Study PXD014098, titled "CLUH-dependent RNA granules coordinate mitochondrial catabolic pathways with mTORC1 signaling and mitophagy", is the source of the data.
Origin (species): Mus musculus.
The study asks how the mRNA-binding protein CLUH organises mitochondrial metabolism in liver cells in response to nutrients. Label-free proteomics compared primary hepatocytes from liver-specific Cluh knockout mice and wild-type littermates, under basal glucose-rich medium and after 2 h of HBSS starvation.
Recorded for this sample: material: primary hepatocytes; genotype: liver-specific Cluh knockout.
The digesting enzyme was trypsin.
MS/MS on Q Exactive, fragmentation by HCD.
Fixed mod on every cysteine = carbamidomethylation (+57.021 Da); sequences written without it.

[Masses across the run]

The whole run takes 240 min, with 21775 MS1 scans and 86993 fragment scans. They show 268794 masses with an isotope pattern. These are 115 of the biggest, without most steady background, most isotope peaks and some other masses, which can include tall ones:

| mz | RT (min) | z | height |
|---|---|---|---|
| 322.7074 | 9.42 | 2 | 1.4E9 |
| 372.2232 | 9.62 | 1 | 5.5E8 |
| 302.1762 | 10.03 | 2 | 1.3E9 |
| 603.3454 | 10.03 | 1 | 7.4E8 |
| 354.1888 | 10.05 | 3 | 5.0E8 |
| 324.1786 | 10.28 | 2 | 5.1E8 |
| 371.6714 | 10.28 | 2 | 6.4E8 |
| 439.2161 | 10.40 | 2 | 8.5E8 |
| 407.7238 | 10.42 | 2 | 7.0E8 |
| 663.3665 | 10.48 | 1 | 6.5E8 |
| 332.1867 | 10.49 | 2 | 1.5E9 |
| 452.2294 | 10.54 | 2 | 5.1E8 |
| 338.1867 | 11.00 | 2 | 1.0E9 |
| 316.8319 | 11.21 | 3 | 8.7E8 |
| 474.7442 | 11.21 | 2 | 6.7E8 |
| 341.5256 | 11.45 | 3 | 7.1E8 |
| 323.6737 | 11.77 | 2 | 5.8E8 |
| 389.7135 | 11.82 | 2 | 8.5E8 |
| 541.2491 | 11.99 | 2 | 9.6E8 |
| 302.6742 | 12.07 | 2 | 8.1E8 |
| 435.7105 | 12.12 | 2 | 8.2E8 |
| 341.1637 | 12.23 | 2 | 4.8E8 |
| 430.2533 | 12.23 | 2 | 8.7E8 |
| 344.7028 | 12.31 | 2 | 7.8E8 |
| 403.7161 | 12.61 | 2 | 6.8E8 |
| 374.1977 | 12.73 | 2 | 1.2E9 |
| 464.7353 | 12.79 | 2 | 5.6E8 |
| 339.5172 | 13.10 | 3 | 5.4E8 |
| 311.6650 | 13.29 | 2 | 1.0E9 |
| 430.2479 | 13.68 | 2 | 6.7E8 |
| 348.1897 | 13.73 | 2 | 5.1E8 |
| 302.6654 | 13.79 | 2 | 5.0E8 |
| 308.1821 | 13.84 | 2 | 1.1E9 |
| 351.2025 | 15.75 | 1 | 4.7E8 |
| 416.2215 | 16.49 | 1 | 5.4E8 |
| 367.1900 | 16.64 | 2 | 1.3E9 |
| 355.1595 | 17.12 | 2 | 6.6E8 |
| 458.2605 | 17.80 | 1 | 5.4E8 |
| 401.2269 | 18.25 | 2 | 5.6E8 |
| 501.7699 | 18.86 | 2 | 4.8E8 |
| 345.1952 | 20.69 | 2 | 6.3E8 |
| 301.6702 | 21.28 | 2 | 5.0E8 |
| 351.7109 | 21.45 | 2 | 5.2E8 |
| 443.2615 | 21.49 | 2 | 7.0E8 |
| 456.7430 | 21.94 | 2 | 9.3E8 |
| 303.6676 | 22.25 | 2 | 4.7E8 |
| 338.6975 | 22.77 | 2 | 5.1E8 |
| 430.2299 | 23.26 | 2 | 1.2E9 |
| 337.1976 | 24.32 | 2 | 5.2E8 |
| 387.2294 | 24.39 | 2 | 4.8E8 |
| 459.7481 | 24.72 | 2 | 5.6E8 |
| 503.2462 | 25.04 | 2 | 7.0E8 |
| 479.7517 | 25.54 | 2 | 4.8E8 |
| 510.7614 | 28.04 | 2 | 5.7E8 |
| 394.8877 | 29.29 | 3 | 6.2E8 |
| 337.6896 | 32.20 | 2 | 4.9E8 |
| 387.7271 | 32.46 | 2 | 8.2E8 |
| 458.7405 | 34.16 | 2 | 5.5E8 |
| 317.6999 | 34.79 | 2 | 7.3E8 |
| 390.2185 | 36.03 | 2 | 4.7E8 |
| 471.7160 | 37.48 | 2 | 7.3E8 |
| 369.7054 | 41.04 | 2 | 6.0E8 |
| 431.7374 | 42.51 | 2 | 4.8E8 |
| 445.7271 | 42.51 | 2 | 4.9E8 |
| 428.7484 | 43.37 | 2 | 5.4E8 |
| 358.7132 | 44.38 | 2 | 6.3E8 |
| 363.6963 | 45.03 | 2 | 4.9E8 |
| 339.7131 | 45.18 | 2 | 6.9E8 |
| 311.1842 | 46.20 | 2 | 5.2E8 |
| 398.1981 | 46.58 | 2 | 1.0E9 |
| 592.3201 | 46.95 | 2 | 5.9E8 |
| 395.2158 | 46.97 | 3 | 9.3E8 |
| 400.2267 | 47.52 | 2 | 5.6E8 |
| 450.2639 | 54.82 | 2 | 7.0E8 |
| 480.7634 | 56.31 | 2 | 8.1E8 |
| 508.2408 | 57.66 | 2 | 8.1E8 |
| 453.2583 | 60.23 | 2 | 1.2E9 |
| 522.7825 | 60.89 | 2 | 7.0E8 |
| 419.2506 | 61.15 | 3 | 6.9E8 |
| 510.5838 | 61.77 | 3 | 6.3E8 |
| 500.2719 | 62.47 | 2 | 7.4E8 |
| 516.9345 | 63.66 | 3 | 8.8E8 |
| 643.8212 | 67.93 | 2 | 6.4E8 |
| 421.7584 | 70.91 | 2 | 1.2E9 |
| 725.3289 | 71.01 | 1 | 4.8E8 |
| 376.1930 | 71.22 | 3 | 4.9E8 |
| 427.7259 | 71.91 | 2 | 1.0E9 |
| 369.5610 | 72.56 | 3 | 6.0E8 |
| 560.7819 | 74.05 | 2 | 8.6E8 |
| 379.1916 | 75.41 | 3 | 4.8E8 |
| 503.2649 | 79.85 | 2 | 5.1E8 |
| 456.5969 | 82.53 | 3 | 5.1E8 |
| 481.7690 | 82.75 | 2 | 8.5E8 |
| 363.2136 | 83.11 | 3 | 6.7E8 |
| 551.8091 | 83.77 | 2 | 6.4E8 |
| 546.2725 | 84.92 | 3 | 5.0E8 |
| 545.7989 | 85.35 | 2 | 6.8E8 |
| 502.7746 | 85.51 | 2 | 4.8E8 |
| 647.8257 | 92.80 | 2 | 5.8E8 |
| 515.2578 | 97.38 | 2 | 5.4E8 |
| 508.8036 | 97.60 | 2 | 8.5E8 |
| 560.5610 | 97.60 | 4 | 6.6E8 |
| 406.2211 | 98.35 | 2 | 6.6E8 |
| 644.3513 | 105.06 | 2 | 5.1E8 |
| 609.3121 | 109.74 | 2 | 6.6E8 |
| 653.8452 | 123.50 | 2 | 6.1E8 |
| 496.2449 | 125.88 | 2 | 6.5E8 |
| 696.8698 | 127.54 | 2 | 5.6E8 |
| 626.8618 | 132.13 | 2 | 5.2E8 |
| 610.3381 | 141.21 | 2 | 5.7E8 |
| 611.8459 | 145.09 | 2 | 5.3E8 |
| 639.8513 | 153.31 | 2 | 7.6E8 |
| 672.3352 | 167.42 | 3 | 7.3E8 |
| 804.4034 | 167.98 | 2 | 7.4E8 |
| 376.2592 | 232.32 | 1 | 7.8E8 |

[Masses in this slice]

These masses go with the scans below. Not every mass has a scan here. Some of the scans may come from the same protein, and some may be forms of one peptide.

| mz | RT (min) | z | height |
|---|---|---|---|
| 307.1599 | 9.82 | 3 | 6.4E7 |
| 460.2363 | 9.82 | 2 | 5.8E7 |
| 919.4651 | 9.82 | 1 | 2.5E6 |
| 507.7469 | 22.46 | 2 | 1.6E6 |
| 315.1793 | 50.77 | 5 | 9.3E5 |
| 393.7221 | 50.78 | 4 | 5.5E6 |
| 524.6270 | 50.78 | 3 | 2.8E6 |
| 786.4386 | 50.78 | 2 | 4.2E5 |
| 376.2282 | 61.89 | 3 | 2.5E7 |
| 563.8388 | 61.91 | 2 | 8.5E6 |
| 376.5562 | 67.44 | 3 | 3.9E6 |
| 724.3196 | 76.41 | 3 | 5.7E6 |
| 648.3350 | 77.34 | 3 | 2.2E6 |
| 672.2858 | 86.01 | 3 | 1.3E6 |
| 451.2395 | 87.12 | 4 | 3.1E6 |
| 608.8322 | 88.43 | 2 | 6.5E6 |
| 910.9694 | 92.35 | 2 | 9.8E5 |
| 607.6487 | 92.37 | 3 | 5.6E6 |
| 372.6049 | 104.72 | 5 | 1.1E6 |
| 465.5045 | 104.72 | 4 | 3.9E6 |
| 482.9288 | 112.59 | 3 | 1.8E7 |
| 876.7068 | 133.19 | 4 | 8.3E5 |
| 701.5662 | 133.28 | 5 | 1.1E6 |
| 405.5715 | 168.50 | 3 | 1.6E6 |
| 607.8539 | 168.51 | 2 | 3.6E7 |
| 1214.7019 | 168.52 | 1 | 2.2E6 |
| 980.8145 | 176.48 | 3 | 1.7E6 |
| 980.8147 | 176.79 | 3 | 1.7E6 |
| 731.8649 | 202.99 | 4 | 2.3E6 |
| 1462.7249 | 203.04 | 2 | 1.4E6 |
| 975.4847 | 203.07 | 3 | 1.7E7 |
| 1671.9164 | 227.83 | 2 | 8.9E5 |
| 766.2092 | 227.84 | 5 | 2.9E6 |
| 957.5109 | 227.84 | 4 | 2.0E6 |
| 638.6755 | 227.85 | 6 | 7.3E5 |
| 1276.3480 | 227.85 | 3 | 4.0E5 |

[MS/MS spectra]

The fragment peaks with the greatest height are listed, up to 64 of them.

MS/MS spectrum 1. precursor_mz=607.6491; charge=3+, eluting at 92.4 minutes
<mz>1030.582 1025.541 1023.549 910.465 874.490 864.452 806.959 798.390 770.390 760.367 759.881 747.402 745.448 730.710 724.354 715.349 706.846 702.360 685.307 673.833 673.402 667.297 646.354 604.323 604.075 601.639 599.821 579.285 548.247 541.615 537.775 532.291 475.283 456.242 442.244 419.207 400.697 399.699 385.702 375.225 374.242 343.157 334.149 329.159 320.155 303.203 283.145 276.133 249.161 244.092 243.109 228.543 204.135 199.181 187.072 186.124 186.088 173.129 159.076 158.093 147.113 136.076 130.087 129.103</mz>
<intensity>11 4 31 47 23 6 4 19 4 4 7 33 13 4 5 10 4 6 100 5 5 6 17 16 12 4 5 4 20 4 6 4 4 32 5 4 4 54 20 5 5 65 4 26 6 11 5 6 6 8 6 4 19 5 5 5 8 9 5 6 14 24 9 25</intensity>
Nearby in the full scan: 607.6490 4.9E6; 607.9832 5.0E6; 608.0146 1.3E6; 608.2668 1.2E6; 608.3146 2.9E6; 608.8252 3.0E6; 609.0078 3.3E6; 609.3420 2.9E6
Suggested sequence: Q(+0.98)RFDHILYTGNTAVGK
Estimated confidence: secure, 98%
Protein: Aldehyde dehydrogenase family 3 member A2 (Aldh3a2, P47740)
Peaks accounted for: 129.103 y1-18, 130.087 y1-17, 136.076 Imm-Y, 147.113 y1, 159.076 internal-TG, 186.124 y2-18, 204.135 y2, 303.203 y3, 334.149 b5-18^2+, 343.157 b5^2+, 374.242 y4, 399.699 b6^2+, 419.207 internal-RFD, 456.242 b7^2+, 537.775 b8^2+, 548.247 b4, 646.354 y7, 667.297 b5-18, 673.833 b11^2+, 685.307 b5, 715.349 b12-18^2+, 724.354 b12^2+, 747.402 y8, 798.390 b6, 910.465 y9, 1023.549 y10

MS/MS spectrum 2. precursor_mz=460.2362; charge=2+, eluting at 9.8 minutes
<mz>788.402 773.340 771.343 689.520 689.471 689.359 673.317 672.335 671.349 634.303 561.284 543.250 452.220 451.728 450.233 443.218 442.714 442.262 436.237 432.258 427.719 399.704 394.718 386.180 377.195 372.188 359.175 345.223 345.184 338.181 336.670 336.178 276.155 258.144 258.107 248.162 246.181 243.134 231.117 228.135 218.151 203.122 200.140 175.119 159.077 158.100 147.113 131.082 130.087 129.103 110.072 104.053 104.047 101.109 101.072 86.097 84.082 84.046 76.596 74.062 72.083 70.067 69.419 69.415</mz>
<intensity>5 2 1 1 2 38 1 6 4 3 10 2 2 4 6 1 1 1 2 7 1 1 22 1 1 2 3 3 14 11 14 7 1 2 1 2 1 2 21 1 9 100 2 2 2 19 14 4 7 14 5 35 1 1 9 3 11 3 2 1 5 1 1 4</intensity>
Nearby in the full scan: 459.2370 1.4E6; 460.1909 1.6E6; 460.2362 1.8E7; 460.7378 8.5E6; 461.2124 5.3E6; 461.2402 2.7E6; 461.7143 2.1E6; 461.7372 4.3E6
Suggested sequence: MVQEREK
Estimated confidence: secure, 99%
Protein: Aldehyde dehydrogenase family 3 member A2 (Aldh3a2, P47740)
Peaks accounted for: 72.083 Imm-V, 84.082 Imm-K-17, 101.072 Imm-Q, 101.109 Imm-K, 104.053 Imm-M, 129.103 y1-18, 130.087 y1-17, 147.113 y1, 200.140 internal-VQ-28, 203.122 a2, 228.135 internal-VQ, 231.117 b2, 258.107 internal-QE, 258.144 y2-18, 276.155 y2, 336.178 y5-18^2+, 336.670 y5-17^2+, 345.184 y5^2+, 359.175 b3, 394.718 y6^2+, 432.258 y3, 451.728 parent-17^2+, 543.250 internal-QERE, 671.349 y5-18, 672.335 y5-17, 689.359 y5

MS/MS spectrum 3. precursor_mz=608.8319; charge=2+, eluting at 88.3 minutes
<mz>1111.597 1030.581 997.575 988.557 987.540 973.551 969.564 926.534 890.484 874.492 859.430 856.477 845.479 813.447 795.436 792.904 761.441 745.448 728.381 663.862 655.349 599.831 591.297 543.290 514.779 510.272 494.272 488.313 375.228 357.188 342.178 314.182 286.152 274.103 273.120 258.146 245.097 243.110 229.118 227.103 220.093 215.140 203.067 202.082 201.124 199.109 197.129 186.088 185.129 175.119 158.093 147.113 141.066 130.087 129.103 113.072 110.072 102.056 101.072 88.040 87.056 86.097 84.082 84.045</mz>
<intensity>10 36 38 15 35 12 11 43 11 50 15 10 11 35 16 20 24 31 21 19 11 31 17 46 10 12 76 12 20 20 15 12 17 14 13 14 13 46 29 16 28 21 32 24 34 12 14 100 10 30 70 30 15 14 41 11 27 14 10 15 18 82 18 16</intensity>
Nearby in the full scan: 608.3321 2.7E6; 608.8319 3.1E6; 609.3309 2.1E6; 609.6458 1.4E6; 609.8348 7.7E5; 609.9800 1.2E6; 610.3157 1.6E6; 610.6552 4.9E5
Suggested sequence: NAGVEGSLIVEK via the M+1 peak
Estimated confidence: probable, 90%
Protein: 60 kDa heat shock protein, mitochondrial (Hspd1, P63038)
Peaks accounted for: 84.045 Imm-E-18, 84.082 Imm-K-17, 86.097 Imm-L/I, 87.056 a1, 102.056 Imm-E, 129.103 y1-18, 130.087 y1-17, 147.113 y1, 158.093 a2, 186.088 b2, 243.110 b3, 258.146 y2-18, 274.103 internal-EGS, 314.182 a4, 342.178 b4, 375.228 y3, 488.313 y4, 745.448 y7, 856.477 y8-18, 874.492 y8, 973.551 y9, 1030.581 y10

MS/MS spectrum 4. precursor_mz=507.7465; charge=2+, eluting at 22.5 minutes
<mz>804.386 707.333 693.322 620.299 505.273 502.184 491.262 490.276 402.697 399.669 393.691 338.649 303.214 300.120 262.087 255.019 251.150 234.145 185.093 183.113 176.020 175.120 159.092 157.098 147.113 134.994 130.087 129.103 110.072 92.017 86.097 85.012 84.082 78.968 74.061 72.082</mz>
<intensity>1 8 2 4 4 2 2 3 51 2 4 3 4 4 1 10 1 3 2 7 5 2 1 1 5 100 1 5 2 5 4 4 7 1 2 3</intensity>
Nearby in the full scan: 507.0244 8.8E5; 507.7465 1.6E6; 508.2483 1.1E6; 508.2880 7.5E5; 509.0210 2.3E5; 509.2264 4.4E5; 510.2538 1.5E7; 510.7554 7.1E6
Suggested sequence: (-17.03)-QVPSDSDRK
Estimated confidence: secure, 99%
Protein: LYR motif-containing protein 2 (Lyrm2, Q8R033)
Peaks accounted for: 72.082 Imm-V, 84.082 Imm-K-17, 129.103 y1-18, 130.087 y1-17, 147.113 y1, 183.113 a2, 300.120 internal-PSD, 303.214 y2, 393.691 y7-18^2+, 402.697 y7^2+, 505.273 y4, 620.299 y5, 707.333 y6, 804.386 y7

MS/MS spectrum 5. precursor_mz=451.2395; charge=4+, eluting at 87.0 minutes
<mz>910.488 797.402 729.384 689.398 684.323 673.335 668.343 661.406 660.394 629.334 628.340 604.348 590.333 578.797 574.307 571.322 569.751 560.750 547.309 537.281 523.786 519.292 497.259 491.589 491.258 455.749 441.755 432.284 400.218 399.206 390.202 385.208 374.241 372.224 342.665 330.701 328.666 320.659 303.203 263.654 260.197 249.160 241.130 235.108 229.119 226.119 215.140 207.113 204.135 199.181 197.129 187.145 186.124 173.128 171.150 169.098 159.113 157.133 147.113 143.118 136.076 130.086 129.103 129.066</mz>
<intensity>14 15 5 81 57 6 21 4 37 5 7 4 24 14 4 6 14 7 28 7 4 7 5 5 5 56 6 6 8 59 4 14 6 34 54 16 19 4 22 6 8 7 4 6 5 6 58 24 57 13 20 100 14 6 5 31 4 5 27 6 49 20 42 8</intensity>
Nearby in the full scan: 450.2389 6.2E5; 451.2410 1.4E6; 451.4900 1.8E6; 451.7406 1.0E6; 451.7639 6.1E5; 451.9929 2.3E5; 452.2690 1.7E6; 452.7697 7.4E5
Against scan 1, this peptide measures about 19.00 Da lighter. The peaks in common include that scan's y1, y2, y3 and y4.
Suggested sequence: QRFDHILYTGNT(-18.01)AVGK
Estimated confidence: favoured, 75%
Not ruled out: QRFDHILYT(-18.01)GNTAVGK (outside chance, 15%)
Protein: Aldehyde dehydrogenase family 3 member A2 (Aldh3a2, P47740)
Peaks accounted for (top candidate): 129.103 y1-18, 130.086 y1-17, 136.076 Imm-Y, 147.113 y1, 186.124 y2-18, 204.135 y2, 303.203 y3, 342.665 b5^2+, 374.241 y4, 390.202 b6-18^2+, 399.206 b6^2+, 455.749 b7^2+, 537.281 b8^2+, 571.322 y6, 578.797 b9-18^2+, 628.340 y7, 673.335 b11^2+, 684.323 b5, 729.384 y8, 797.402 b6, 910.488 b7

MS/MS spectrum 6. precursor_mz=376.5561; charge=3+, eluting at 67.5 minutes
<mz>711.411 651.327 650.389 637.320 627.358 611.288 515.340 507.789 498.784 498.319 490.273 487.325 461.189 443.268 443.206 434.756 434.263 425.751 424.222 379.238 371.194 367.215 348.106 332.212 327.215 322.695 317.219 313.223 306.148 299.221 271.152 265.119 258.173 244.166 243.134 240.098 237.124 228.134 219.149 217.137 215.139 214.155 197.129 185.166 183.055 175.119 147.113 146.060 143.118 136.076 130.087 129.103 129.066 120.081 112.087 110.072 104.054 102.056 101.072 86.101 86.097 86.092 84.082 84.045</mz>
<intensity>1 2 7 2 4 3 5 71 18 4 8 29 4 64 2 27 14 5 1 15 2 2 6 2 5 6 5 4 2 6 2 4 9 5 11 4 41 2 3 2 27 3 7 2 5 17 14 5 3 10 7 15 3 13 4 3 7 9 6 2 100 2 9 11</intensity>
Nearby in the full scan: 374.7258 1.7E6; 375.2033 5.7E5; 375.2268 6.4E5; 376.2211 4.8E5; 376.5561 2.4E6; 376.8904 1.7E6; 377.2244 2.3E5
Suggested sequence: LQ(+0.98)QLEALRR
Estimated confidence: secure, 99%
Protein: Aldehyde dehydrogenase family 3 member A2 (Aldh3a2, P47740)
Peaks accounted for: 84.045 Imm-E-18, 86.097 Imm-L/I, 101.072 Imm-Q, 102.056 Imm-E, 112.087 Imm-R-17, 175.119 y1, 215.139 a2, 243.134 b2, 258.173 y4^2+, 322.695 y5^2+, 371.194 b3, 379.238 y6^2+, 434.263 y7-18^2+, 434.756 y7-17^2+, 443.268 y7^2+, 498.319 y4-17, 498.784 y8-18^2+, 507.789 y8^2+, 515.340 y4, 627.358 y5-17

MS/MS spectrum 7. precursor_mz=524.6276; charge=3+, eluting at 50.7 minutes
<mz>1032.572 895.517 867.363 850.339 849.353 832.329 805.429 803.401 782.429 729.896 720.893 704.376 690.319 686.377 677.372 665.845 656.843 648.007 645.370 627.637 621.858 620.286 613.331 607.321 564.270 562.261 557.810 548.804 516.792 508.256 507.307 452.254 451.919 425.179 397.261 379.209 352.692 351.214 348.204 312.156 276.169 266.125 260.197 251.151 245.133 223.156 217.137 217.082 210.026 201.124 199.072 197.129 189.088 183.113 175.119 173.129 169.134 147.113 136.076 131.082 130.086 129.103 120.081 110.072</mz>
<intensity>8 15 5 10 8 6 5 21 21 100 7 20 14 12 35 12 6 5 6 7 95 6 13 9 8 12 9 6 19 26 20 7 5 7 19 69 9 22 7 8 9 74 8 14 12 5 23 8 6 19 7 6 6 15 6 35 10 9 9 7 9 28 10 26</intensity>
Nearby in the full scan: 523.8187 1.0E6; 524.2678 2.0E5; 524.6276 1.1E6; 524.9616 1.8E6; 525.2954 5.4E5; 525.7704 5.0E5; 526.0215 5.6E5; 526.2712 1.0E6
Suggested sequence: ISEPLHIHQVRDK
Estimated confidence: secure, 99%
Protein: Acyl-coenzyme A thioesterase 9, mitochondrial (Acot9, Q9R0X4)
Peaks accounted for: 110.072 Imm-H, 129.103 y1-18, 130.086 y1-17, 147.113 y1, 173.129 a2, 183.113 b2-18, 189.088 internal-SE-28, 199.072 internal-SE-18, 201.124 b2, 217.082 internal-SE, 223.156 internal-LH-28, 251.151 internal-LH, 266.125 internal-HQ, 312.156 b3-18, 348.204 internal-PLH, 379.209 internal-IHQ, 516.792 y8^2+, 621.858 y10^2+, 645.370 y5, 686.377 y11^2+, 704.376 b12-18^2+, 720.893 y12-18^2+, 729.896 y12^2+, 782.429 y6, 895.517 y7, 1032.572 y8

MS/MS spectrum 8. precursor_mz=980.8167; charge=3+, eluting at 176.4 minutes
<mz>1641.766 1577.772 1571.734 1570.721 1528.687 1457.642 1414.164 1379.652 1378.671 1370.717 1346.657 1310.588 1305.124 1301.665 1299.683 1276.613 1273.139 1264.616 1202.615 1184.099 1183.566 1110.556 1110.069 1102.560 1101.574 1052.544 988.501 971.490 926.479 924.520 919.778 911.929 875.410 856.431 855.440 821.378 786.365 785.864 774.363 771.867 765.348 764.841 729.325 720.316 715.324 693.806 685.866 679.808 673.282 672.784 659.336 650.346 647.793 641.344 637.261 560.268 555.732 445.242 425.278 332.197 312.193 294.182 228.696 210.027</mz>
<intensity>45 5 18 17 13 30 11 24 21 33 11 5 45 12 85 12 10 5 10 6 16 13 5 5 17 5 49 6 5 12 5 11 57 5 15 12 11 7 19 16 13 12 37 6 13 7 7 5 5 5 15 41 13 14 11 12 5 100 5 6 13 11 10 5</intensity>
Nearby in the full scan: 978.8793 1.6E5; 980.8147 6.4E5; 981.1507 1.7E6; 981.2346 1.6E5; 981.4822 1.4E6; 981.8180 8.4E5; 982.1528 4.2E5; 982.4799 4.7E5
Suggested sequence: IAFGGEM(+15.99)DEATRYLAPTILTDVDPNSK
Estimated confidence: secure, 99%
Protein: Aldehyde dehydrogenase family 3 member A2 (Aldh3a2, P47740)
Peaks accounted for: 294.182 internal-PTI-18, 312.193 internal-PTI, 332.197 b3, 425.278 internal-PTIL, 445.242 y4, 560.268 y5, 641.344 y12-18^2+, 647.793 b12^2+, 650.346 y12^2+, 659.336 y6, 685.866 y13^2+, 720.316 b13-18^2+, 729.325 b13^2+, 774.363 y7, 785.864 b14^2+, 786.365 b14^2+ iso1, 821.378 b15^2+, 875.410 y8, 911.929 b17-17^2+, 988.501 y9, 1052.544 y19^2+, 1101.574 y10, 1110.069 y20^2+, 1183.566 y21^2+, 1202.615 y11, 1276.613 y23^2+, 1299.683 y12, 1305.124 y24^2+, 1346.657 y25-64^2+, 1370.717 y13, 1378.671 y25^2+, 1414.164 y26^2+, 1457.642 b13, 1570.721 b14, 1571.734 b14 iso1, 1641.766 b15

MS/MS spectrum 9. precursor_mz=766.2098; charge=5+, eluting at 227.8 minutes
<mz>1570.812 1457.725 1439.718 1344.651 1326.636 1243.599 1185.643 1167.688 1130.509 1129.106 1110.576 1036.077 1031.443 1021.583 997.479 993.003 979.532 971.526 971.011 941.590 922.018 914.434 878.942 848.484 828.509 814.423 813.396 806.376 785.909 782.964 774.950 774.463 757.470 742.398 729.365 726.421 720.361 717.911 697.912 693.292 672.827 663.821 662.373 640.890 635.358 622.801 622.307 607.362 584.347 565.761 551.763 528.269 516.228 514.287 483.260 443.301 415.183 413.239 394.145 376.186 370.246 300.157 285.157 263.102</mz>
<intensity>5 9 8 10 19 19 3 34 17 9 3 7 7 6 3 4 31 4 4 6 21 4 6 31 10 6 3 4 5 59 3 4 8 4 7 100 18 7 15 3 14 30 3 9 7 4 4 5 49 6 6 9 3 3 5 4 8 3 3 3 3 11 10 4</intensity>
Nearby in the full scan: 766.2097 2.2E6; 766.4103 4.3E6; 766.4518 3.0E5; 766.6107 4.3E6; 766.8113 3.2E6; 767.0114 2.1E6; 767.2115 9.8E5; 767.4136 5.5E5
Suggested sequence: SELNAYSHEVITILGEIDFMLGNLPELASARPAKK
Estimated confidence: secure, 99%
Protein: Aldehyde dehydrogenase family 3 member A2 (Aldh3a2, P47740)
Peaks accounted for: 263.102 internal-DF, 285.157 internal-LGN, 300.157 internal-LGE, 376.186 internal-IDF, 394.145 internal-DFM, 413.239 internal-ILGE, 415.183 internal-GEID, 443.301 y4, 516.228 b9^2+, 565.761 b10^2+, 584.347 y11^2+, 622.307 b11^2+, 640.890 y12^2+, 663.821 b12-18^2+, 672.827 b12^2+, 697.912 y13^2+, 717.911 y14-17^2+, 720.361 b13-18^2+, 726.421 y14^2+, 729.365 b13^2+, 757.470 y7, 782.964 y15^2+, 785.909 b14^2+, 814.423 b15^2+, 828.509 y8, 848.484 y16^2+, 878.942 b16^2+, 922.018 y17^2+, 941.590 y9, 971.011 y18-17^2+, 979.532 y18^2+, 993.003 b18^2+, 1031.443 b9, 1036.077 y19^2+, 1129.106 y21^2+, 1130.509 b10, 1167.688 y11, 1185.643 y22^2+, 1243.599 b11, 1326.636 b12-18, 1344.651 b12, 1439.718 b13-18, 1457.725 b13, 1570.812 b14

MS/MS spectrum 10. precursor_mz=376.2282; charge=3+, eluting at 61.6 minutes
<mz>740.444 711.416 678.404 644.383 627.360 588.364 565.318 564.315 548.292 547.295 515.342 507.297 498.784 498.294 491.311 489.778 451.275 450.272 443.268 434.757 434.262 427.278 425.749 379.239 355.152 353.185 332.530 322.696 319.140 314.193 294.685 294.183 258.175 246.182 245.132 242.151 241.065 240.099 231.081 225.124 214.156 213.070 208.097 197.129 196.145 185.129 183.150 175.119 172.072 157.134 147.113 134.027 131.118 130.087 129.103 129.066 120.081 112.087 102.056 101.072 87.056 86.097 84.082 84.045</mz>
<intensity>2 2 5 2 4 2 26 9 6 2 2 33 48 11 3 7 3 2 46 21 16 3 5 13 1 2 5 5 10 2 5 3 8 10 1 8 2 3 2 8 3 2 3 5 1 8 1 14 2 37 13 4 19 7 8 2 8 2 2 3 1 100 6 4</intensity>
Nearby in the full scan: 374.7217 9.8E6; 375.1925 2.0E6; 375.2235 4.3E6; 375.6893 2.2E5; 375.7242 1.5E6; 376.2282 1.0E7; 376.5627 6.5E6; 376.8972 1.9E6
Relative to scan 6, this peptide measures about 0.98 Da lighter. The peaks in common include that scan's y1, y4, y4^2+, y5^2+, y6^2+ and y7^2+. Moved by the same mass, divided by the ion's charge: that scan's b2 to 242.151, y8^2+ to 507.297.
Suggested sequence: LQQLEALRR
Estimated confidence: secure, 99%
Protein: Aldehyde dehydrogenase family 3 member A2 (Aldh3a2, P47740)
Peaks accounted for: 84.045 Imm-E-18, 86.097 Imm-L/I, 101.072 Imm-Q, 102.056 Imm-E, 112.087 Imm-R-17, 157.134 internal-AL-28, 175.119 y1, 185.129 internal-AL, 214.156 a2, 225.124 b2-17, 242.151 b2, 258.175 y4^2+, 314.193 y2-17, 322.696 y5^2+, 353.185 b3-17, 379.239 y6^2+, 427.278 y3-17, 434.262 y7-18^2+, 434.757 y7-17^2+, 443.268 y7^2+, 498.294 y8-18^2+, 498.784 y8-17^2+, 507.297 y8^2+, 515.342 y4, 627.360 y5-17, 644.383 y5, 740.444 y6-17

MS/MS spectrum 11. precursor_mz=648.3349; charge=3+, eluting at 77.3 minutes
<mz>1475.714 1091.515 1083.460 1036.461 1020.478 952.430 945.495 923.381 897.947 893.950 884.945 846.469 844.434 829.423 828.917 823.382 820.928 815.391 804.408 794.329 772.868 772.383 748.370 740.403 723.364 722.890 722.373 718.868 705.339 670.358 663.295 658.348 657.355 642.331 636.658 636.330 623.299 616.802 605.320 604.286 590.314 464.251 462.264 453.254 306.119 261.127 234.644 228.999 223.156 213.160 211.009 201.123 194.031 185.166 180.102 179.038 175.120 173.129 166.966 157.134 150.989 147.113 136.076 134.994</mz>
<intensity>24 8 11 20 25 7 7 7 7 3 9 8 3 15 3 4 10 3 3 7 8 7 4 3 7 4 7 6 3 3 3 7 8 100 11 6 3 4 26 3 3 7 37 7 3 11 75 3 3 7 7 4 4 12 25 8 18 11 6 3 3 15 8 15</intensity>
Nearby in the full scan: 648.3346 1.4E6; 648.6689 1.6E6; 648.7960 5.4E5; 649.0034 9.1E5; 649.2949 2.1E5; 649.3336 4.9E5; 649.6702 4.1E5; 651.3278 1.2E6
Suggested sequence: ERGFNTVTDAIGVDHRR
Estimated confidence: secure, 99%
Protein: Dihydroorotate dehydrogenase (quinone), mitochondrial (Dhodh, O35435)
Peaks accounted for: 173.129 internal-TV-28, 175.120 y1, 201.123 internal-TV, 234.644 y3^2+, 453.254 y8-18^2+, 462.264 y8^2+, 604.286 b5, 605.320 y16^3+, 642.331 parent-18^3+, 670.358 y12^2+, 705.339 b6, 718.868 y13-17^2+, 722.373 y6-17, 804.408 b7, 829.423 y15^2+, 884.945 b16^2+, 1020.478 b9, 1091.515 b10, 1475.714 b14

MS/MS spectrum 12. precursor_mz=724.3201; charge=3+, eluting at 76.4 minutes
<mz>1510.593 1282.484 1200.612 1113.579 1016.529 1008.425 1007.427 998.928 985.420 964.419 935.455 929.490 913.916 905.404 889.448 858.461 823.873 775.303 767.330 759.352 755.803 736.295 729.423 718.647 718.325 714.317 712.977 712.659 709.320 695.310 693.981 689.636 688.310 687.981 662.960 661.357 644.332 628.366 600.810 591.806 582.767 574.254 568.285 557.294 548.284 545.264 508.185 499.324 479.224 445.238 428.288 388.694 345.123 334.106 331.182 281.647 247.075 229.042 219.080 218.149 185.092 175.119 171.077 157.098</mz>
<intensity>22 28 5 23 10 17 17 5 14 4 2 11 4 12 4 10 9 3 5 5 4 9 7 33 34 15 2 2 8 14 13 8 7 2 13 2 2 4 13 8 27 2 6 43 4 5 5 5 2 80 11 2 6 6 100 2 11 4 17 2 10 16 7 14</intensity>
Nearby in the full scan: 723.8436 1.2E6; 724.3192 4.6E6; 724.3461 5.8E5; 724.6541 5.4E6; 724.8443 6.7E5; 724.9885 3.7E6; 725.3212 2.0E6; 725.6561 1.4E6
Suggested sequence: SPCYIDRDCDLDVACRR
Estimated confidence: secure, 99%
Protein: Aldehyde dehydrogenase family 3 member A2 (Aldh3a2, P47740)
Peaks accounted for: 157.098 a2, 175.119 y1, 185.092 b2, 281.647 y4^2+, 331.182 y5^2+, 345.123 b3, 388.694 y6^2+, 445.238 y7^2+, 508.185 b4, 545.264 y4-17, 548.284 internal-YIDR, 574.254 y9-17^2+, 582.767 y9^2+, 644.332 y5-17, 661.357 y5, 662.960 y15^3+, 695.310 y16^3+, 709.320 y11-18^2+, 718.325 y11^2+, 718.647 parent-17^3+, 736.295 b6, 755.803 b12^2+, 759.352 y6-17, 767.330 y12-17^2+, 823.873 y13-17^2+, 905.404 y14-17^2+, 913.916 y14^2+, 985.420 y15-17^2+, 998.928 b16^2+, 1007.427 b8, 1008.425 b8 iso1, 1282.484 b10, 1510.593 b12

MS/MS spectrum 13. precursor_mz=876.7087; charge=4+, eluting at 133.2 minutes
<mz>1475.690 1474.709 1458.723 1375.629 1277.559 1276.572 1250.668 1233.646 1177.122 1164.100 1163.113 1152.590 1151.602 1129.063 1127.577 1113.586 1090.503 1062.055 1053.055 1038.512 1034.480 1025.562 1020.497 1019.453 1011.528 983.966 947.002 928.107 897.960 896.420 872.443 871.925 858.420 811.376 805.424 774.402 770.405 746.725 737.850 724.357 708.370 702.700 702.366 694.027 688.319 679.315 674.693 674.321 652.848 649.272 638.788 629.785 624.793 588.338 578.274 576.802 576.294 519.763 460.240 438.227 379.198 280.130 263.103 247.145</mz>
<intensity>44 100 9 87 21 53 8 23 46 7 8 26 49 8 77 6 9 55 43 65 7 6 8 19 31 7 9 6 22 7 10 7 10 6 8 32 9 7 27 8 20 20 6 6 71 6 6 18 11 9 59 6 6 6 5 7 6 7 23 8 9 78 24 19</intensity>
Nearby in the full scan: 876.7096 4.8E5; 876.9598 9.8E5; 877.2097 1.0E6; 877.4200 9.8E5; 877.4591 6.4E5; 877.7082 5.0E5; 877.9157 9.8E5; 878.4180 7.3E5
Suggested sequence: IRQQIGAQEGGPFRAPSVETMVLYTGEKPSEK
Estimated confidence: probable, 90%
Protein: Large ribosomal subunit protein bL32m (Mrpl32, Q9DCI9)
Peaks accounted for: 438.227 y8^2+, 460.240 y4, 519.763 y9^2+, 576.294 y10^2+, 588.338 y5, 674.693 b19^3+, 708.370 b20^3+, 774.402 y7, 805.424 b15^2+, 858.420 y8-17, 872.443 parent-17^4+, 947.002 b18^2+, 1011.528 b19^2+, 1020.497 y9-18, 1038.512 y9, 1053.055 b20-18^2+, 1062.055 b20^2+, 1127.577 b21^2+, 1151.602 y10, 1177.122 b22^2+, 1233.646 b23^2+, 1250.668 y11, 1458.723 b27^2+

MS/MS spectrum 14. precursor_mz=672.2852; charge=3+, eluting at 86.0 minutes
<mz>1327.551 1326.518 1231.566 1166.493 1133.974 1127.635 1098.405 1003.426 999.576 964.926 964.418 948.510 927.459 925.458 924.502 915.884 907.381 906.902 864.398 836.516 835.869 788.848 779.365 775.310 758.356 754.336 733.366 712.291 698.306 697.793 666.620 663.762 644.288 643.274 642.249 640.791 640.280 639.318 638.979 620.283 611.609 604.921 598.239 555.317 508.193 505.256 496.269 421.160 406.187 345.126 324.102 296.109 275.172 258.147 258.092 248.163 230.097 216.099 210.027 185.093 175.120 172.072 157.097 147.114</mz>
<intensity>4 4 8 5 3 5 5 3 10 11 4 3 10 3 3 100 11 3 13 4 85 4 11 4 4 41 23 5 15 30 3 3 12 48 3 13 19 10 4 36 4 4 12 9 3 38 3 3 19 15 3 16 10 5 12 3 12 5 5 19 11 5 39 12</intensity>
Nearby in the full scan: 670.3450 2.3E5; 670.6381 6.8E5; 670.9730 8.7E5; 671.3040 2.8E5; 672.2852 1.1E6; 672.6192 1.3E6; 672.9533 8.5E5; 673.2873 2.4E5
Against scan 12, the neutral mass is about 156.10 Da lighter. Recurring here: that scan's b2, b3, b4 and y1. Shifted by that mass, divided by the ion's charge: that scan's y5 to 505.256 (y4 here), y11^2+ to 640.280 (y10^2+ here), y14^2+ to 835.869 (y13^2+ here), y16^3+ to 643.274 (y15^3+ here).
Suggested sequence: SPCYIDRDCDLDVACR
Estimated confidence: secure, 99%
Protein: Aldehyde dehydrogenase family 3 member A2 (Aldh3a2, P47740)
Peaks accounted for: 157.097 a2, 175.120 y1, 185.093 b2, 230.097 internal-PC-28, 258.092 internal-PC, 296.109 internal-CY-28, 324.102 internal-CY, 345.126 b3, 406.187 y3, 505.256 y4, 508.193 b4, 620.283 y5, 640.280 y10^2+, 643.274 y15^3+, 697.793 y11^2+, 733.366 y6, 754.336 y12^2+, 835.869 y13^2+, 907.381 y14-17^2+, 915.884 y14^2+, 964.418 y15^2+

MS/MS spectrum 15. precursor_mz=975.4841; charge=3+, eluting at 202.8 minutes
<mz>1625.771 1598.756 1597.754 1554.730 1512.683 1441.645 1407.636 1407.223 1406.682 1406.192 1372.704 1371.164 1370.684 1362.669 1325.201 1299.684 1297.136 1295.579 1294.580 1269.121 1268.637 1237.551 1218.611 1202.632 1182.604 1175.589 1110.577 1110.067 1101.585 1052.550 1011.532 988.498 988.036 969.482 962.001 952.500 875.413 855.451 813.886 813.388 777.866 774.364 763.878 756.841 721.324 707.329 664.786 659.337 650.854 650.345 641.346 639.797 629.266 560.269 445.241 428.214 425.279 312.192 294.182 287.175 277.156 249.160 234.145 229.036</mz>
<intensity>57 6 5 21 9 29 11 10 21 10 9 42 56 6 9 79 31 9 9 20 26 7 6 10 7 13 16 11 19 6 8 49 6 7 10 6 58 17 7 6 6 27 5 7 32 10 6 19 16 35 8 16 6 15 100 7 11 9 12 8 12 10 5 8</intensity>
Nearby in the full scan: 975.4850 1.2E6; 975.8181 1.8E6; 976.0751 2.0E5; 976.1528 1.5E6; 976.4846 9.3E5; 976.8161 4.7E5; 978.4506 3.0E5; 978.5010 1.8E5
Compared with scan 8, the neutral mass is about 16.00 Da lighter. The peaks in common include scan 8's y8, y9, y10, y11, y12, y12^2+, y19^2+ and y20^2+. Shifted by that mass, divided by the ion's charge: scan 8's b12^2+ to 639.797, b13 to 1441.645, b13^2+ to 721.324, b14 to 1554.730, b14^2+ to 777.866.
Suggested sequence: IAFGGEMDEATRYLAPTILTDVDPNSK
Estimated confidence: secure, 99%
Protein: Aldehyde dehydrogenase family 3 member A2 (Aldh3a2, P47740)
Peaks accounted for: 234.145 y2, 249.160 internal-YL-28, 277.156 internal-YL, 294.182 internal-PTI-18, 312.192 internal-PTI, 425.279 internal-PTIL, 428.214 y4-17, 445.241 y4, 560.269 y5, 639.797 b12^2+, 641.346 y12-18^2+, 650.345 y12^2+, 659.337 y6, 721.324 b13^2+, 774.364 y7, 777.866 b14^2+, 813.388 b15^2+, 813.886 b15^2+ iso1, 875.413 y8, 969.482 parent-18^3+, 988.036 y18^2+, 988.498 y9, 1052.550 y19^2+, 1101.585 y10, 1110.067 y20^2+, 1110.577 y20^2+ iso1, 1175.589 y21^2+, 1202.632 y11, 1297.136 y24^2+, 1299.684 y12, 1406.192 y26^2+, 1406.682 y26^2+ iso1, 1441.645 b13, 1554.730 b14, 1625.771 b15

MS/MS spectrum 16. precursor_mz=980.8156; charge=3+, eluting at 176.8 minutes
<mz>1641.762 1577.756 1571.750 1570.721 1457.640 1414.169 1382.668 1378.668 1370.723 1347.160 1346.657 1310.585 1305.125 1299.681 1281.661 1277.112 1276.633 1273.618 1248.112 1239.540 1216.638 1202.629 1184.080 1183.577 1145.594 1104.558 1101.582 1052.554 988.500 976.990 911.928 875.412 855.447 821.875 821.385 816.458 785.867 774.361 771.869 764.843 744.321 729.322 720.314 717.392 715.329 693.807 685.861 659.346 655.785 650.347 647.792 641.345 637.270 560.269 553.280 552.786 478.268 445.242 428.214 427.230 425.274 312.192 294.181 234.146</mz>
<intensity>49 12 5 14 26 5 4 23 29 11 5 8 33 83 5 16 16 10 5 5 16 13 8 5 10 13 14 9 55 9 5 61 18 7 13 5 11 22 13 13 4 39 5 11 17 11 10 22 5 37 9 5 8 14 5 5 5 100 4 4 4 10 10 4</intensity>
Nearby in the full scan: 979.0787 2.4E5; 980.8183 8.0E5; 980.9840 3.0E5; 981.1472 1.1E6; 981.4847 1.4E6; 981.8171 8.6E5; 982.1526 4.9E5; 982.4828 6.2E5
The same precursor as scan 8 and at about the same time. The peaks in common include that scan's y13, y13^2+, y19^2+, y21^2+, y23^2+, y24^2+, y25^2+ and y26^2+.
Suggested sequence: IAFGGEM(+15.99)DEATRYLAPTILTDVDPNSK
Estimated confidence: secure, 99%
Protein: Aldehyde dehydrogenase family 3 member A2 (Aldh3a2, P47740)
Peaks accounted for: 234.146 y2, 294.181 internal-PTI-18, 312.192 internal-PTI, 425.274 internal-PTIL, 427.230 y4-18, 428.214 y4-17, 445.242 y4, 560.269 y5, 641.345 y12-18^2+, 647.792 b12^2+, 650.347 y12^2+, 659.346 y6, 685.861 y13^2+, 720.314 b13-18^2+, 729.322 b13^2+, 774.361 y7, 785.867 b14^2+, 821.385 b15^2+, 875.412 y8, 911.928 b17-17^2+, 976.990 b18^2+, 988.500 y9, 1052.554 y19^2+, 1101.582 y10, 1183.577 y21^2+, 1184.080 y21^2+ iso1, 1202.629 y11, 1248.112 y22^2+, 1276.633 y23^2+, 1281.661 y12-18, 1299.681 y12, 1305.125 y24^2+, 1346.657 y25-64^2+, 1347.160 y25-64^2+ iso1, 1370.723 y13, 1378.668 y25^2+, 1414.169 y26^2+, 1457.640 b13, 1570.721 b14, 1577.756 b15-64, 1641.762 b15

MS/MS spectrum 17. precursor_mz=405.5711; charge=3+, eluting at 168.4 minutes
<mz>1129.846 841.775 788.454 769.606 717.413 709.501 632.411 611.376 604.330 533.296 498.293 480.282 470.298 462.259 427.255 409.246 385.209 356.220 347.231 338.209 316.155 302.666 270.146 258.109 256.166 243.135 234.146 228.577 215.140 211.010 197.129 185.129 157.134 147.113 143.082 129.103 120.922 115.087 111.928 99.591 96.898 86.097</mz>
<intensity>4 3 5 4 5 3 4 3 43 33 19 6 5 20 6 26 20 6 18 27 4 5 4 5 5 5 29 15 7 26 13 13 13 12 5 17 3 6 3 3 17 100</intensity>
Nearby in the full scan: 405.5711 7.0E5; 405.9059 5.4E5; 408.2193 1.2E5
Suggested sequence: EILAAIAADLSK
Estimated confidence: secure, 99%
Protein: Aldehyde dehydrogenase family 3 member A2 (Aldh3a2, P47740)
Peaks accounted for: 86.097 Imm-L/I, 115.087 internal-AA-28, 129.103 y1-18, 143.082 internal-AA, 147.113 y1, 157.134 internal-LA-28, 185.129 internal-LA, 215.140 a2, 234.146 y2, 243.135 b2, 256.166 internal-LAA, 258.109 internal-AAD, 302.666 y6^2+, 338.209 b3-18, 347.231 y3, 356.220 b3, 409.246 b4-18, 427.255 b4, 462.259 y4, 470.298 a5, 480.282 b5-18, 498.293 b5, 533.296 y5, 604.330 y6, 611.376 b6, 717.413 y7, 788.454 y8

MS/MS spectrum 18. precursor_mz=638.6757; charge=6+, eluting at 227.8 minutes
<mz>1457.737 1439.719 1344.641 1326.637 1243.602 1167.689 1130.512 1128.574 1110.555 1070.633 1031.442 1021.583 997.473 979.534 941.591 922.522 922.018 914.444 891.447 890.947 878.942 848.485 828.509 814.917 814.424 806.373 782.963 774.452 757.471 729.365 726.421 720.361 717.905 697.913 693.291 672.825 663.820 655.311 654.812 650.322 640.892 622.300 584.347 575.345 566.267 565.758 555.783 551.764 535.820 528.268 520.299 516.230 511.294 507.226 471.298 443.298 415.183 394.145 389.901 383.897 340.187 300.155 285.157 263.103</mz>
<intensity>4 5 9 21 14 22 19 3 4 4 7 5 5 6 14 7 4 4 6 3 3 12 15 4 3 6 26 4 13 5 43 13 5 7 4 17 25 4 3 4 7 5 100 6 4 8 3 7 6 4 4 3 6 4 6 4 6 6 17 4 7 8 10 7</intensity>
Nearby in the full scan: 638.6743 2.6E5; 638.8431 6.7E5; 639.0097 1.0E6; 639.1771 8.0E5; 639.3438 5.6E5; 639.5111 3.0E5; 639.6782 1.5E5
Same neutral mass as scan 9, in a different charge state and at about the same time. Shared peaks include scan 9's y11^2+, y12^2+, y13^2+, y14^2+, y15^2+, y16^2+, y17^2+ and y18^2+.
Suggested sequence: SELNAYSHEVITILGEIDFMLGNLPELASARPAKK
Estimated confidence: secure, 99%
Protein: Aldehyde dehydrogenase family 3 member A2 (Aldh3a2, P47740)
Peaks accounted for: 263.103 internal-DF, 285.157 internal-LGN, 300.155 internal-LGE, 340.187 internal-LPE, 389.901 y11^3+, 394.145 internal-DFM, 415.183 internal-GEID, 443.298 y4, 471.298 y9^2+, 507.226 b9-18^2+, 516.230 b9^2+, 535.820 y10^2+, 565.758 b10^2+, 575.345 y11-18^2+, 584.347 y11^2+, 622.300 b11^2+, 640.892 y12^2+, 663.820 b12-18^2+, 672.825 b12^2+, 697.913 y13^2+, 717.905 y14-17^2+, 720.361 b13-18^2+, 726.421 y14^2+, 729.365 b13^2+, 757.471 y7, 774.452 y15-17^2+, 782.963 y15^2+, 814.424 b15^2+, 828.509 y8, 848.485 y16^2+, 878.942 b16^2+, 922.018 y17^2+, 922.522 y17^2+ iso1, 941.591 y9, 979.534 y18^2+, 1031.442 b9, 1070.633 y10, 1130.512 b10, 1167.689 y11, 1243.602 b11, 1326.637 b12-18, 1344.641 b12, 1439.719 b13-18, 1457.737 b13

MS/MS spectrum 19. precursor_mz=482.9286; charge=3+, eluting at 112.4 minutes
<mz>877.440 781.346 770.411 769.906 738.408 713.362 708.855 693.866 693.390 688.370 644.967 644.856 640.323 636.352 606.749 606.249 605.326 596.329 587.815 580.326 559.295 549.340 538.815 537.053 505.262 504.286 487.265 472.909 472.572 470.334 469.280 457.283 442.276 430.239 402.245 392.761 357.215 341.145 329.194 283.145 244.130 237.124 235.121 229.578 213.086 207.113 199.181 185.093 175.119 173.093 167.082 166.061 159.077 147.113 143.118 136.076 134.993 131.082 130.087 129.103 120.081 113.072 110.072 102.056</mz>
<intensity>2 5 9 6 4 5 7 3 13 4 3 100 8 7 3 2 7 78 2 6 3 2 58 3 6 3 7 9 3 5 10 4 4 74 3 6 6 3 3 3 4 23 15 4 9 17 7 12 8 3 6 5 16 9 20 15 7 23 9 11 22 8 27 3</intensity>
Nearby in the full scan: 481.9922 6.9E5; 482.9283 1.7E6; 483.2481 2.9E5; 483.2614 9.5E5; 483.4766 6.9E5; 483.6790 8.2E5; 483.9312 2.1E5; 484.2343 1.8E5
Suggested sequence: ASPDYERIINLR
Estimated confidence: secure, 99%
Protein: Aldehyde dehydrogenase family 3 member A2 (Aldh3a2, P47740)
Peaks accounted for: 102.056 Imm-E, 131.082 a2, 136.076 Imm-Y, 159.077 b2, 167.082 internal-SP-18, 175.119 y1, 185.093 internal-SP, 213.086 internal-PD, 392.761 y6^2+, 402.245 y3, 430.239 y10^3+, 457.283 y7^2+, 538.815 y8^2+, 587.815 y9-17^2+, 596.329 y9^2+, 644.856 y10^2+, 688.370 y11^2+

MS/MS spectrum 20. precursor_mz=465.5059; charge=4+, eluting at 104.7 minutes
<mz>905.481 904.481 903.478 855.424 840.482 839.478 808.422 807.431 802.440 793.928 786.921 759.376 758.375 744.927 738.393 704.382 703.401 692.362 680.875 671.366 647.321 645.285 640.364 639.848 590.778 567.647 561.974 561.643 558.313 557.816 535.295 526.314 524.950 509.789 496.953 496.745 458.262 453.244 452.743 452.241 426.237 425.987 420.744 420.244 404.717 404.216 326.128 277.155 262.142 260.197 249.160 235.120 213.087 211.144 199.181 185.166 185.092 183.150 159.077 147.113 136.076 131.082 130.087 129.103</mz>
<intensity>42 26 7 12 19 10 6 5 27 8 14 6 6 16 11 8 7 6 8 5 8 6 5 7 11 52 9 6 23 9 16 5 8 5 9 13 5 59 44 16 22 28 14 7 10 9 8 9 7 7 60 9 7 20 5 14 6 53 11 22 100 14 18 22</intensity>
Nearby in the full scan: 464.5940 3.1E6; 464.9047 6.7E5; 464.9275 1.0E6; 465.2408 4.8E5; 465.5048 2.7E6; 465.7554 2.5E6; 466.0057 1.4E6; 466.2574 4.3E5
Relative to scan 19, this peptide measures about 412.23 Da heavier. Recurring here: that scan's b2. Moved by the same mass, divided by the ion's charge: scan 19's y8^2+ to 744.927 (y11^2+ here), y9^2+ to 802.440 (y12^2+ here), y10^3+ to 567.647 (y13^3+ here).
Suggested sequence: ASPDYERIINLRHFK
Estimated confidence: probable, 90%
Protein: Aldehyde dehydrogenase family 3 member A2 (Aldh3a2, P47740)
Peaks accounted for: 129.103 y1-18, 130.087 y1-17, 131.082 a2, 136.076 Imm-Y, 147.113 y1, 159.077 b2, 277.155 y2-17, 425.987 y13^4+, 426.237 y13^4+ iso1, 496.953 y11^3+, 535.295 y12^3+, 567.647 y13^3+, 744.927 y11^2+, 793.928 y12-17^2+, 802.440 y12^2+

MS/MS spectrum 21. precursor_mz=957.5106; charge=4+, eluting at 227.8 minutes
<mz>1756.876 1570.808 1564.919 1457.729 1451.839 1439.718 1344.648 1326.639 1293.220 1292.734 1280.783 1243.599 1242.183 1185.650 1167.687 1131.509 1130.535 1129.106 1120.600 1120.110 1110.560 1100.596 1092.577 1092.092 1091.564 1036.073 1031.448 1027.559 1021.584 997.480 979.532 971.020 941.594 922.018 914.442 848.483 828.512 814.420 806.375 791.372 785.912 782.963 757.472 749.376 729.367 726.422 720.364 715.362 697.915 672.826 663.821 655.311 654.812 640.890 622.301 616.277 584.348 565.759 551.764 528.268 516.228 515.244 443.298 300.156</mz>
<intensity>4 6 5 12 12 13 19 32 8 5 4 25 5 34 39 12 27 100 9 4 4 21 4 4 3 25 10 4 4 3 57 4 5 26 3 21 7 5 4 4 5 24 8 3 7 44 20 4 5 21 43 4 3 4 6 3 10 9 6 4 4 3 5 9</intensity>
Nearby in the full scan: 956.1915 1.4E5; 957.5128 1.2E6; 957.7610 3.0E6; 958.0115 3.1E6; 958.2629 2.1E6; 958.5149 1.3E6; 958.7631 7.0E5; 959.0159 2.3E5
The same neutral mass as scan 9, in a different charge state and at about the same time. The peaks in common include that scan's y14^2+, y15^2+, y16^2+, y17^2+, y18^2+, y19^2+, y21^2+ and y22^2+.
Suggested sequence: SELNAYSHEVITILGEIDFMLGNLPELASARPAKK
Estimated confidence: secure, 99%
Protein: Aldehyde dehydrogenase family 3 member A2 (Aldh3a2, P47740)
Peaks accounted for: 300.156 internal-LGE, 443.298 y4, 515.244 b5, 516.228 b9^2+, 565.759 b10^2+, 584.348 y11^2+, 622.301 b11^2+, 640.890 y12^2+, 663.821 b12-18^2+, 672.826 b12^2+, 697.915 y13^2+, 720.364 b13-18^2+, 726.422 y14^2+, 729.367 b13^2+, 757.472 y7, 782.963 y15^2+, 785.912 b14^2+, 814.420 b15^2+, 828.512 y8, 848.483 y16^2+, 922.018 y17^2+, 941.594 y9, 971.020 y18-17^2+, 979.532 y18^2+, 1027.559 y19-17^2+, 1031.448 b9, 1036.073 y19^2+, 1092.092 y20-17^2+, 1100.596 y20^2+, 1120.110 y21-18^2+, 1120.600 y21-17^2+, 1129.106 y21^2+, 1167.687 y11, 1185.650 y22^2+, 1242.183 y23^2+, 1243.599 b11, 1280.783 y12, 1326.639 b12-18, 1344.648 b12, 1439.718 b13-18, 1451.839 y14, 1457.729 b13, 1564.919 y15, 1570.808 b14, 1756.876 b16

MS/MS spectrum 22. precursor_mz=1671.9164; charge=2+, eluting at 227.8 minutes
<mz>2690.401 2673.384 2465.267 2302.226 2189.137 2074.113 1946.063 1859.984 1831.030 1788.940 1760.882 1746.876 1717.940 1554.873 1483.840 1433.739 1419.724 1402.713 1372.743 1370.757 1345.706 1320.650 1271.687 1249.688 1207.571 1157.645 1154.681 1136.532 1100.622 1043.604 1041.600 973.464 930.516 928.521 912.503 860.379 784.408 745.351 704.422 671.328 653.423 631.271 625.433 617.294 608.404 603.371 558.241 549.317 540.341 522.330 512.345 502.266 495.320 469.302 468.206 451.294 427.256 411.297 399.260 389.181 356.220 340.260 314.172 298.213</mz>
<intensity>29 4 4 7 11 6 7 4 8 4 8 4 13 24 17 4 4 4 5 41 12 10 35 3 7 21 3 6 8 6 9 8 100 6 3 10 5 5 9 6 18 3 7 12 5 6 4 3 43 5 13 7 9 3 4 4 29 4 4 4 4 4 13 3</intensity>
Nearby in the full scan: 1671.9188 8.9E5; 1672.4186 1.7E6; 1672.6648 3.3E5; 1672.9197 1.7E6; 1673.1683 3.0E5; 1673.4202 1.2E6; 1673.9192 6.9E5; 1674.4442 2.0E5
Suggested sequence: ILAELLPQYLDQDLYAIVNGGIPETTELLK
Estimated confidence: secure, 99%
Protein: Aldehyde dehydrogenase family 3 member A2 (Aldh3a2, P47740)
Peaks accounted for: 298.213 b3, 314.172 internal-LAE, 356.220 internal-ELL, 389.181 internal-PQY, 399.260 a4, 427.256 b4, 502.266 internal-LPQY, 512.345 a5, 522.330 b5-18, 540.341 b5, 558.241 internal-PETTE, 603.371 y5, 617.294 internal-PQYLD, 625.433 a6, 653.423 b6, 671.328 internal-PETTEL, 704.422 y6, 745.351 internal-PQYLDQ, 912.503 y8-18, 930.516 y8, 1041.600 b9, 1043.604 y9, 1100.622 y10, 1154.681 b10, 1157.645 y11, 1271.687 y12, 1345.706 y24^2+, 1370.757 y13, 1483.840 y14, 1554.873 y15, 1717.940 y16, 1788.940 b15, 1831.030 y17, 1859.984 b16, 1946.063 y18, 2074.113 y19, 2189.137 y20, 2302.226 y21, 2465.267 y22, 2673.384 y24-17, 2690.401 y24

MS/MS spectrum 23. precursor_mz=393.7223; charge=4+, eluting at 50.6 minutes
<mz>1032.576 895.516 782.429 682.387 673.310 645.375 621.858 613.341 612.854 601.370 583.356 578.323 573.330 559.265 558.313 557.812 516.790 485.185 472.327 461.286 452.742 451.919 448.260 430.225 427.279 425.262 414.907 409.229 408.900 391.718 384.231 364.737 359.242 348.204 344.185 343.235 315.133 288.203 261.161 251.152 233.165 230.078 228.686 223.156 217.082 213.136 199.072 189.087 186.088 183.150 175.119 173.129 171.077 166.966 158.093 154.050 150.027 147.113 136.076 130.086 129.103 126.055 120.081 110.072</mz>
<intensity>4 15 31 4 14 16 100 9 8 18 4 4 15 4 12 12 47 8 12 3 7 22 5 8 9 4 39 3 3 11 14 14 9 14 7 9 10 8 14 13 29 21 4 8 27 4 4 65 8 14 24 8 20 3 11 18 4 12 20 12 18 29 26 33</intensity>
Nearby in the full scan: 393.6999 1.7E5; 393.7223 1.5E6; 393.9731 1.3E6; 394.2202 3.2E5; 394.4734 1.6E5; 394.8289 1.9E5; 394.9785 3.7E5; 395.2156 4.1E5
Same neutral mass as scan 7, at another charge and at about the same time. The peaks in common include scan 7's y1, y5, y6, y7, y8, y8^2+ and y10^2+.
Suggested sequence: ISEPLHIHQVRDK
Estimated confidence: secure, 99%
Protein: Acyl-coenzyme A thioesterase 9, mitochondrial (Acot9, Q9R0X4)
Peaks accounted for: 110.072 Imm-H, 129.103 y1-18, 130.086 y1-17, 147.113 y1, 173.129 a2, 348.204 internal-PLH, 391.718 y6^2+, 414.907 y10^3+, 448.260 y7^2+, 461.286 internal-PLHI, 516.790 y8^2+, 573.330 y9^2+, 612.854 y10-18^2+, 613.341 y10-17^2+, 621.858 y10^2+, 645.375 y5, 782.429 y6, 895.516 y7, 1032.576 y8

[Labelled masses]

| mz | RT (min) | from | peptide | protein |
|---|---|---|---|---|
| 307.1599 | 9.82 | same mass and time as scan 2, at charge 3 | MVQEREK | Aldh3a2 |
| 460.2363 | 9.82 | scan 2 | MVQEREK | Aldh3a2 |
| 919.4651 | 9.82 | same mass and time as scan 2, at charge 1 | MVQEREK | Aldh3a2 |
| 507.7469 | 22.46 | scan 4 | (-17.03)-QVPSDSDRK | Lyrm2 |
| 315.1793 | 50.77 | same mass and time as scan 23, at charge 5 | ISEPLHIHQVRDK | Acot9 |
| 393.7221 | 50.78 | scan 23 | ISEPLHIHQVRDK | Acot9 |
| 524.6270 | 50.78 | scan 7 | ISEPLHIHQVRDK | Acot9 |
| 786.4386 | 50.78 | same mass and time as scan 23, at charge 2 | ISEPLHIHQVRDK | Acot9 |
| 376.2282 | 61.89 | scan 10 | LQQLEALRR | Aldh3a2 |
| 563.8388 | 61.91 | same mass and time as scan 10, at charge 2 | LQQLEALRR | Aldh3a2 |
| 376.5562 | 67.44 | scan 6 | LQ(+0.98)QLEALRR | Aldh3a2 |
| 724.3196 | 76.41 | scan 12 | SPCYIDRDCDLDVACRR | Aldh3a2 |
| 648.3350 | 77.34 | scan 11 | ERGFNTVTDAIGVDHRR | Dhodh |
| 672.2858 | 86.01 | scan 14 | SPCYIDRDCDLDVACR | Aldh3a2 |
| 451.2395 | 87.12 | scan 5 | QRFDHILYTGNT(-18.01)AVGK (site uncertain) | Aldh3a2 |
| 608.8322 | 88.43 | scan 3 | NAGVEGSLIVEK via the M+1 peak | Hspd1 |
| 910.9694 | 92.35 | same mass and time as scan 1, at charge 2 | Q(+0.98)RFDHILYTGNTAVGK | Aldh3a2 |
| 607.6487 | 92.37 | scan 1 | Q(+0.98)RFDHILYTGNTAVGK | Aldh3a2 |
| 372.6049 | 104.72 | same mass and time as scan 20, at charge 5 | ASPDYERIINLRHFK | Aldh3a2 |
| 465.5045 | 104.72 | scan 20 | ASPDYERIINLRHFK | Aldh3a2 |
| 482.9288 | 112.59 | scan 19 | ASPDYERIINLR | Aldh3a2 |
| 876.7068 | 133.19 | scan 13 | IRQQIGAQEGGPFRAPSVETMVLYTGEKPSEK | Mrpl32 |
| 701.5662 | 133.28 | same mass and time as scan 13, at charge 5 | IRQQIGAQEGGPFRAPSVETMVLYTGEKPSEK | Mrpl32 |
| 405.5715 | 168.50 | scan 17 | EILAAIAADLSK | Aldh3a2 |
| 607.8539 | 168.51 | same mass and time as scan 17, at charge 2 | EILAAIAADLSK | Aldh3a2 |
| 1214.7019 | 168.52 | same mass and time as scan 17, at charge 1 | EILAAIAADLSK | Aldh3a2 |
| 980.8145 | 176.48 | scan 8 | IAFGGEM(+15.99)DEATRYLAPTILTDVDPNSK | Aldh3a2 |
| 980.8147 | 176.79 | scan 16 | IAFGGEM(+15.99)DEATRYLAPTILTDVDPNSK | Aldh3a2 |
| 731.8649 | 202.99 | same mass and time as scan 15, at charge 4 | IAFGGEMDEATRYLAPTILTDVDPNSK | Aldh3a2 |
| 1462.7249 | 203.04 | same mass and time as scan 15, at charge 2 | IAFGGEMDEATRYLAPTILTDVDPNSK | Aldh3a2 |
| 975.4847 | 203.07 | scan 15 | IAFGGEMDEATRYLAPTILTDVDPNSK | Aldh3a2 |
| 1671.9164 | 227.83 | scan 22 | ILAELLPQYLDQDLYAIVNGGIPETTELLK | Aldh3a2 |
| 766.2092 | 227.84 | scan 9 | SELNAYSHEVITILGEIDFMLGNLPELASARPAKK | Aldh3a2 |
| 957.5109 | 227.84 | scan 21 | SELNAYSHEVITILGEIDFMLGNLPELASARPAKK | Aldh3a2 |
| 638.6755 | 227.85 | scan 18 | SELNAYSHEVITILGEIDFMLGNLPELASARPAKK | Aldh3a2 |
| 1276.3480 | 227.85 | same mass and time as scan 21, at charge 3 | SELNAYSHEVITILGEIDFMLGNLPELASARPAKK | Aldh3a2 |

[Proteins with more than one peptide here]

- Scans 1, 2, 5, 6, 8, 9, 10, 12, 14, 15, 16, 17, 18, 19, 20, 21 and 22: 11 peptides of Aldehyde dehydrogenase family 3 member A2 (Aldh3a2, P47740). These scans cover residues 24-86, 146-191, 212-228, 275-289 and 300-326 of its 484 residues.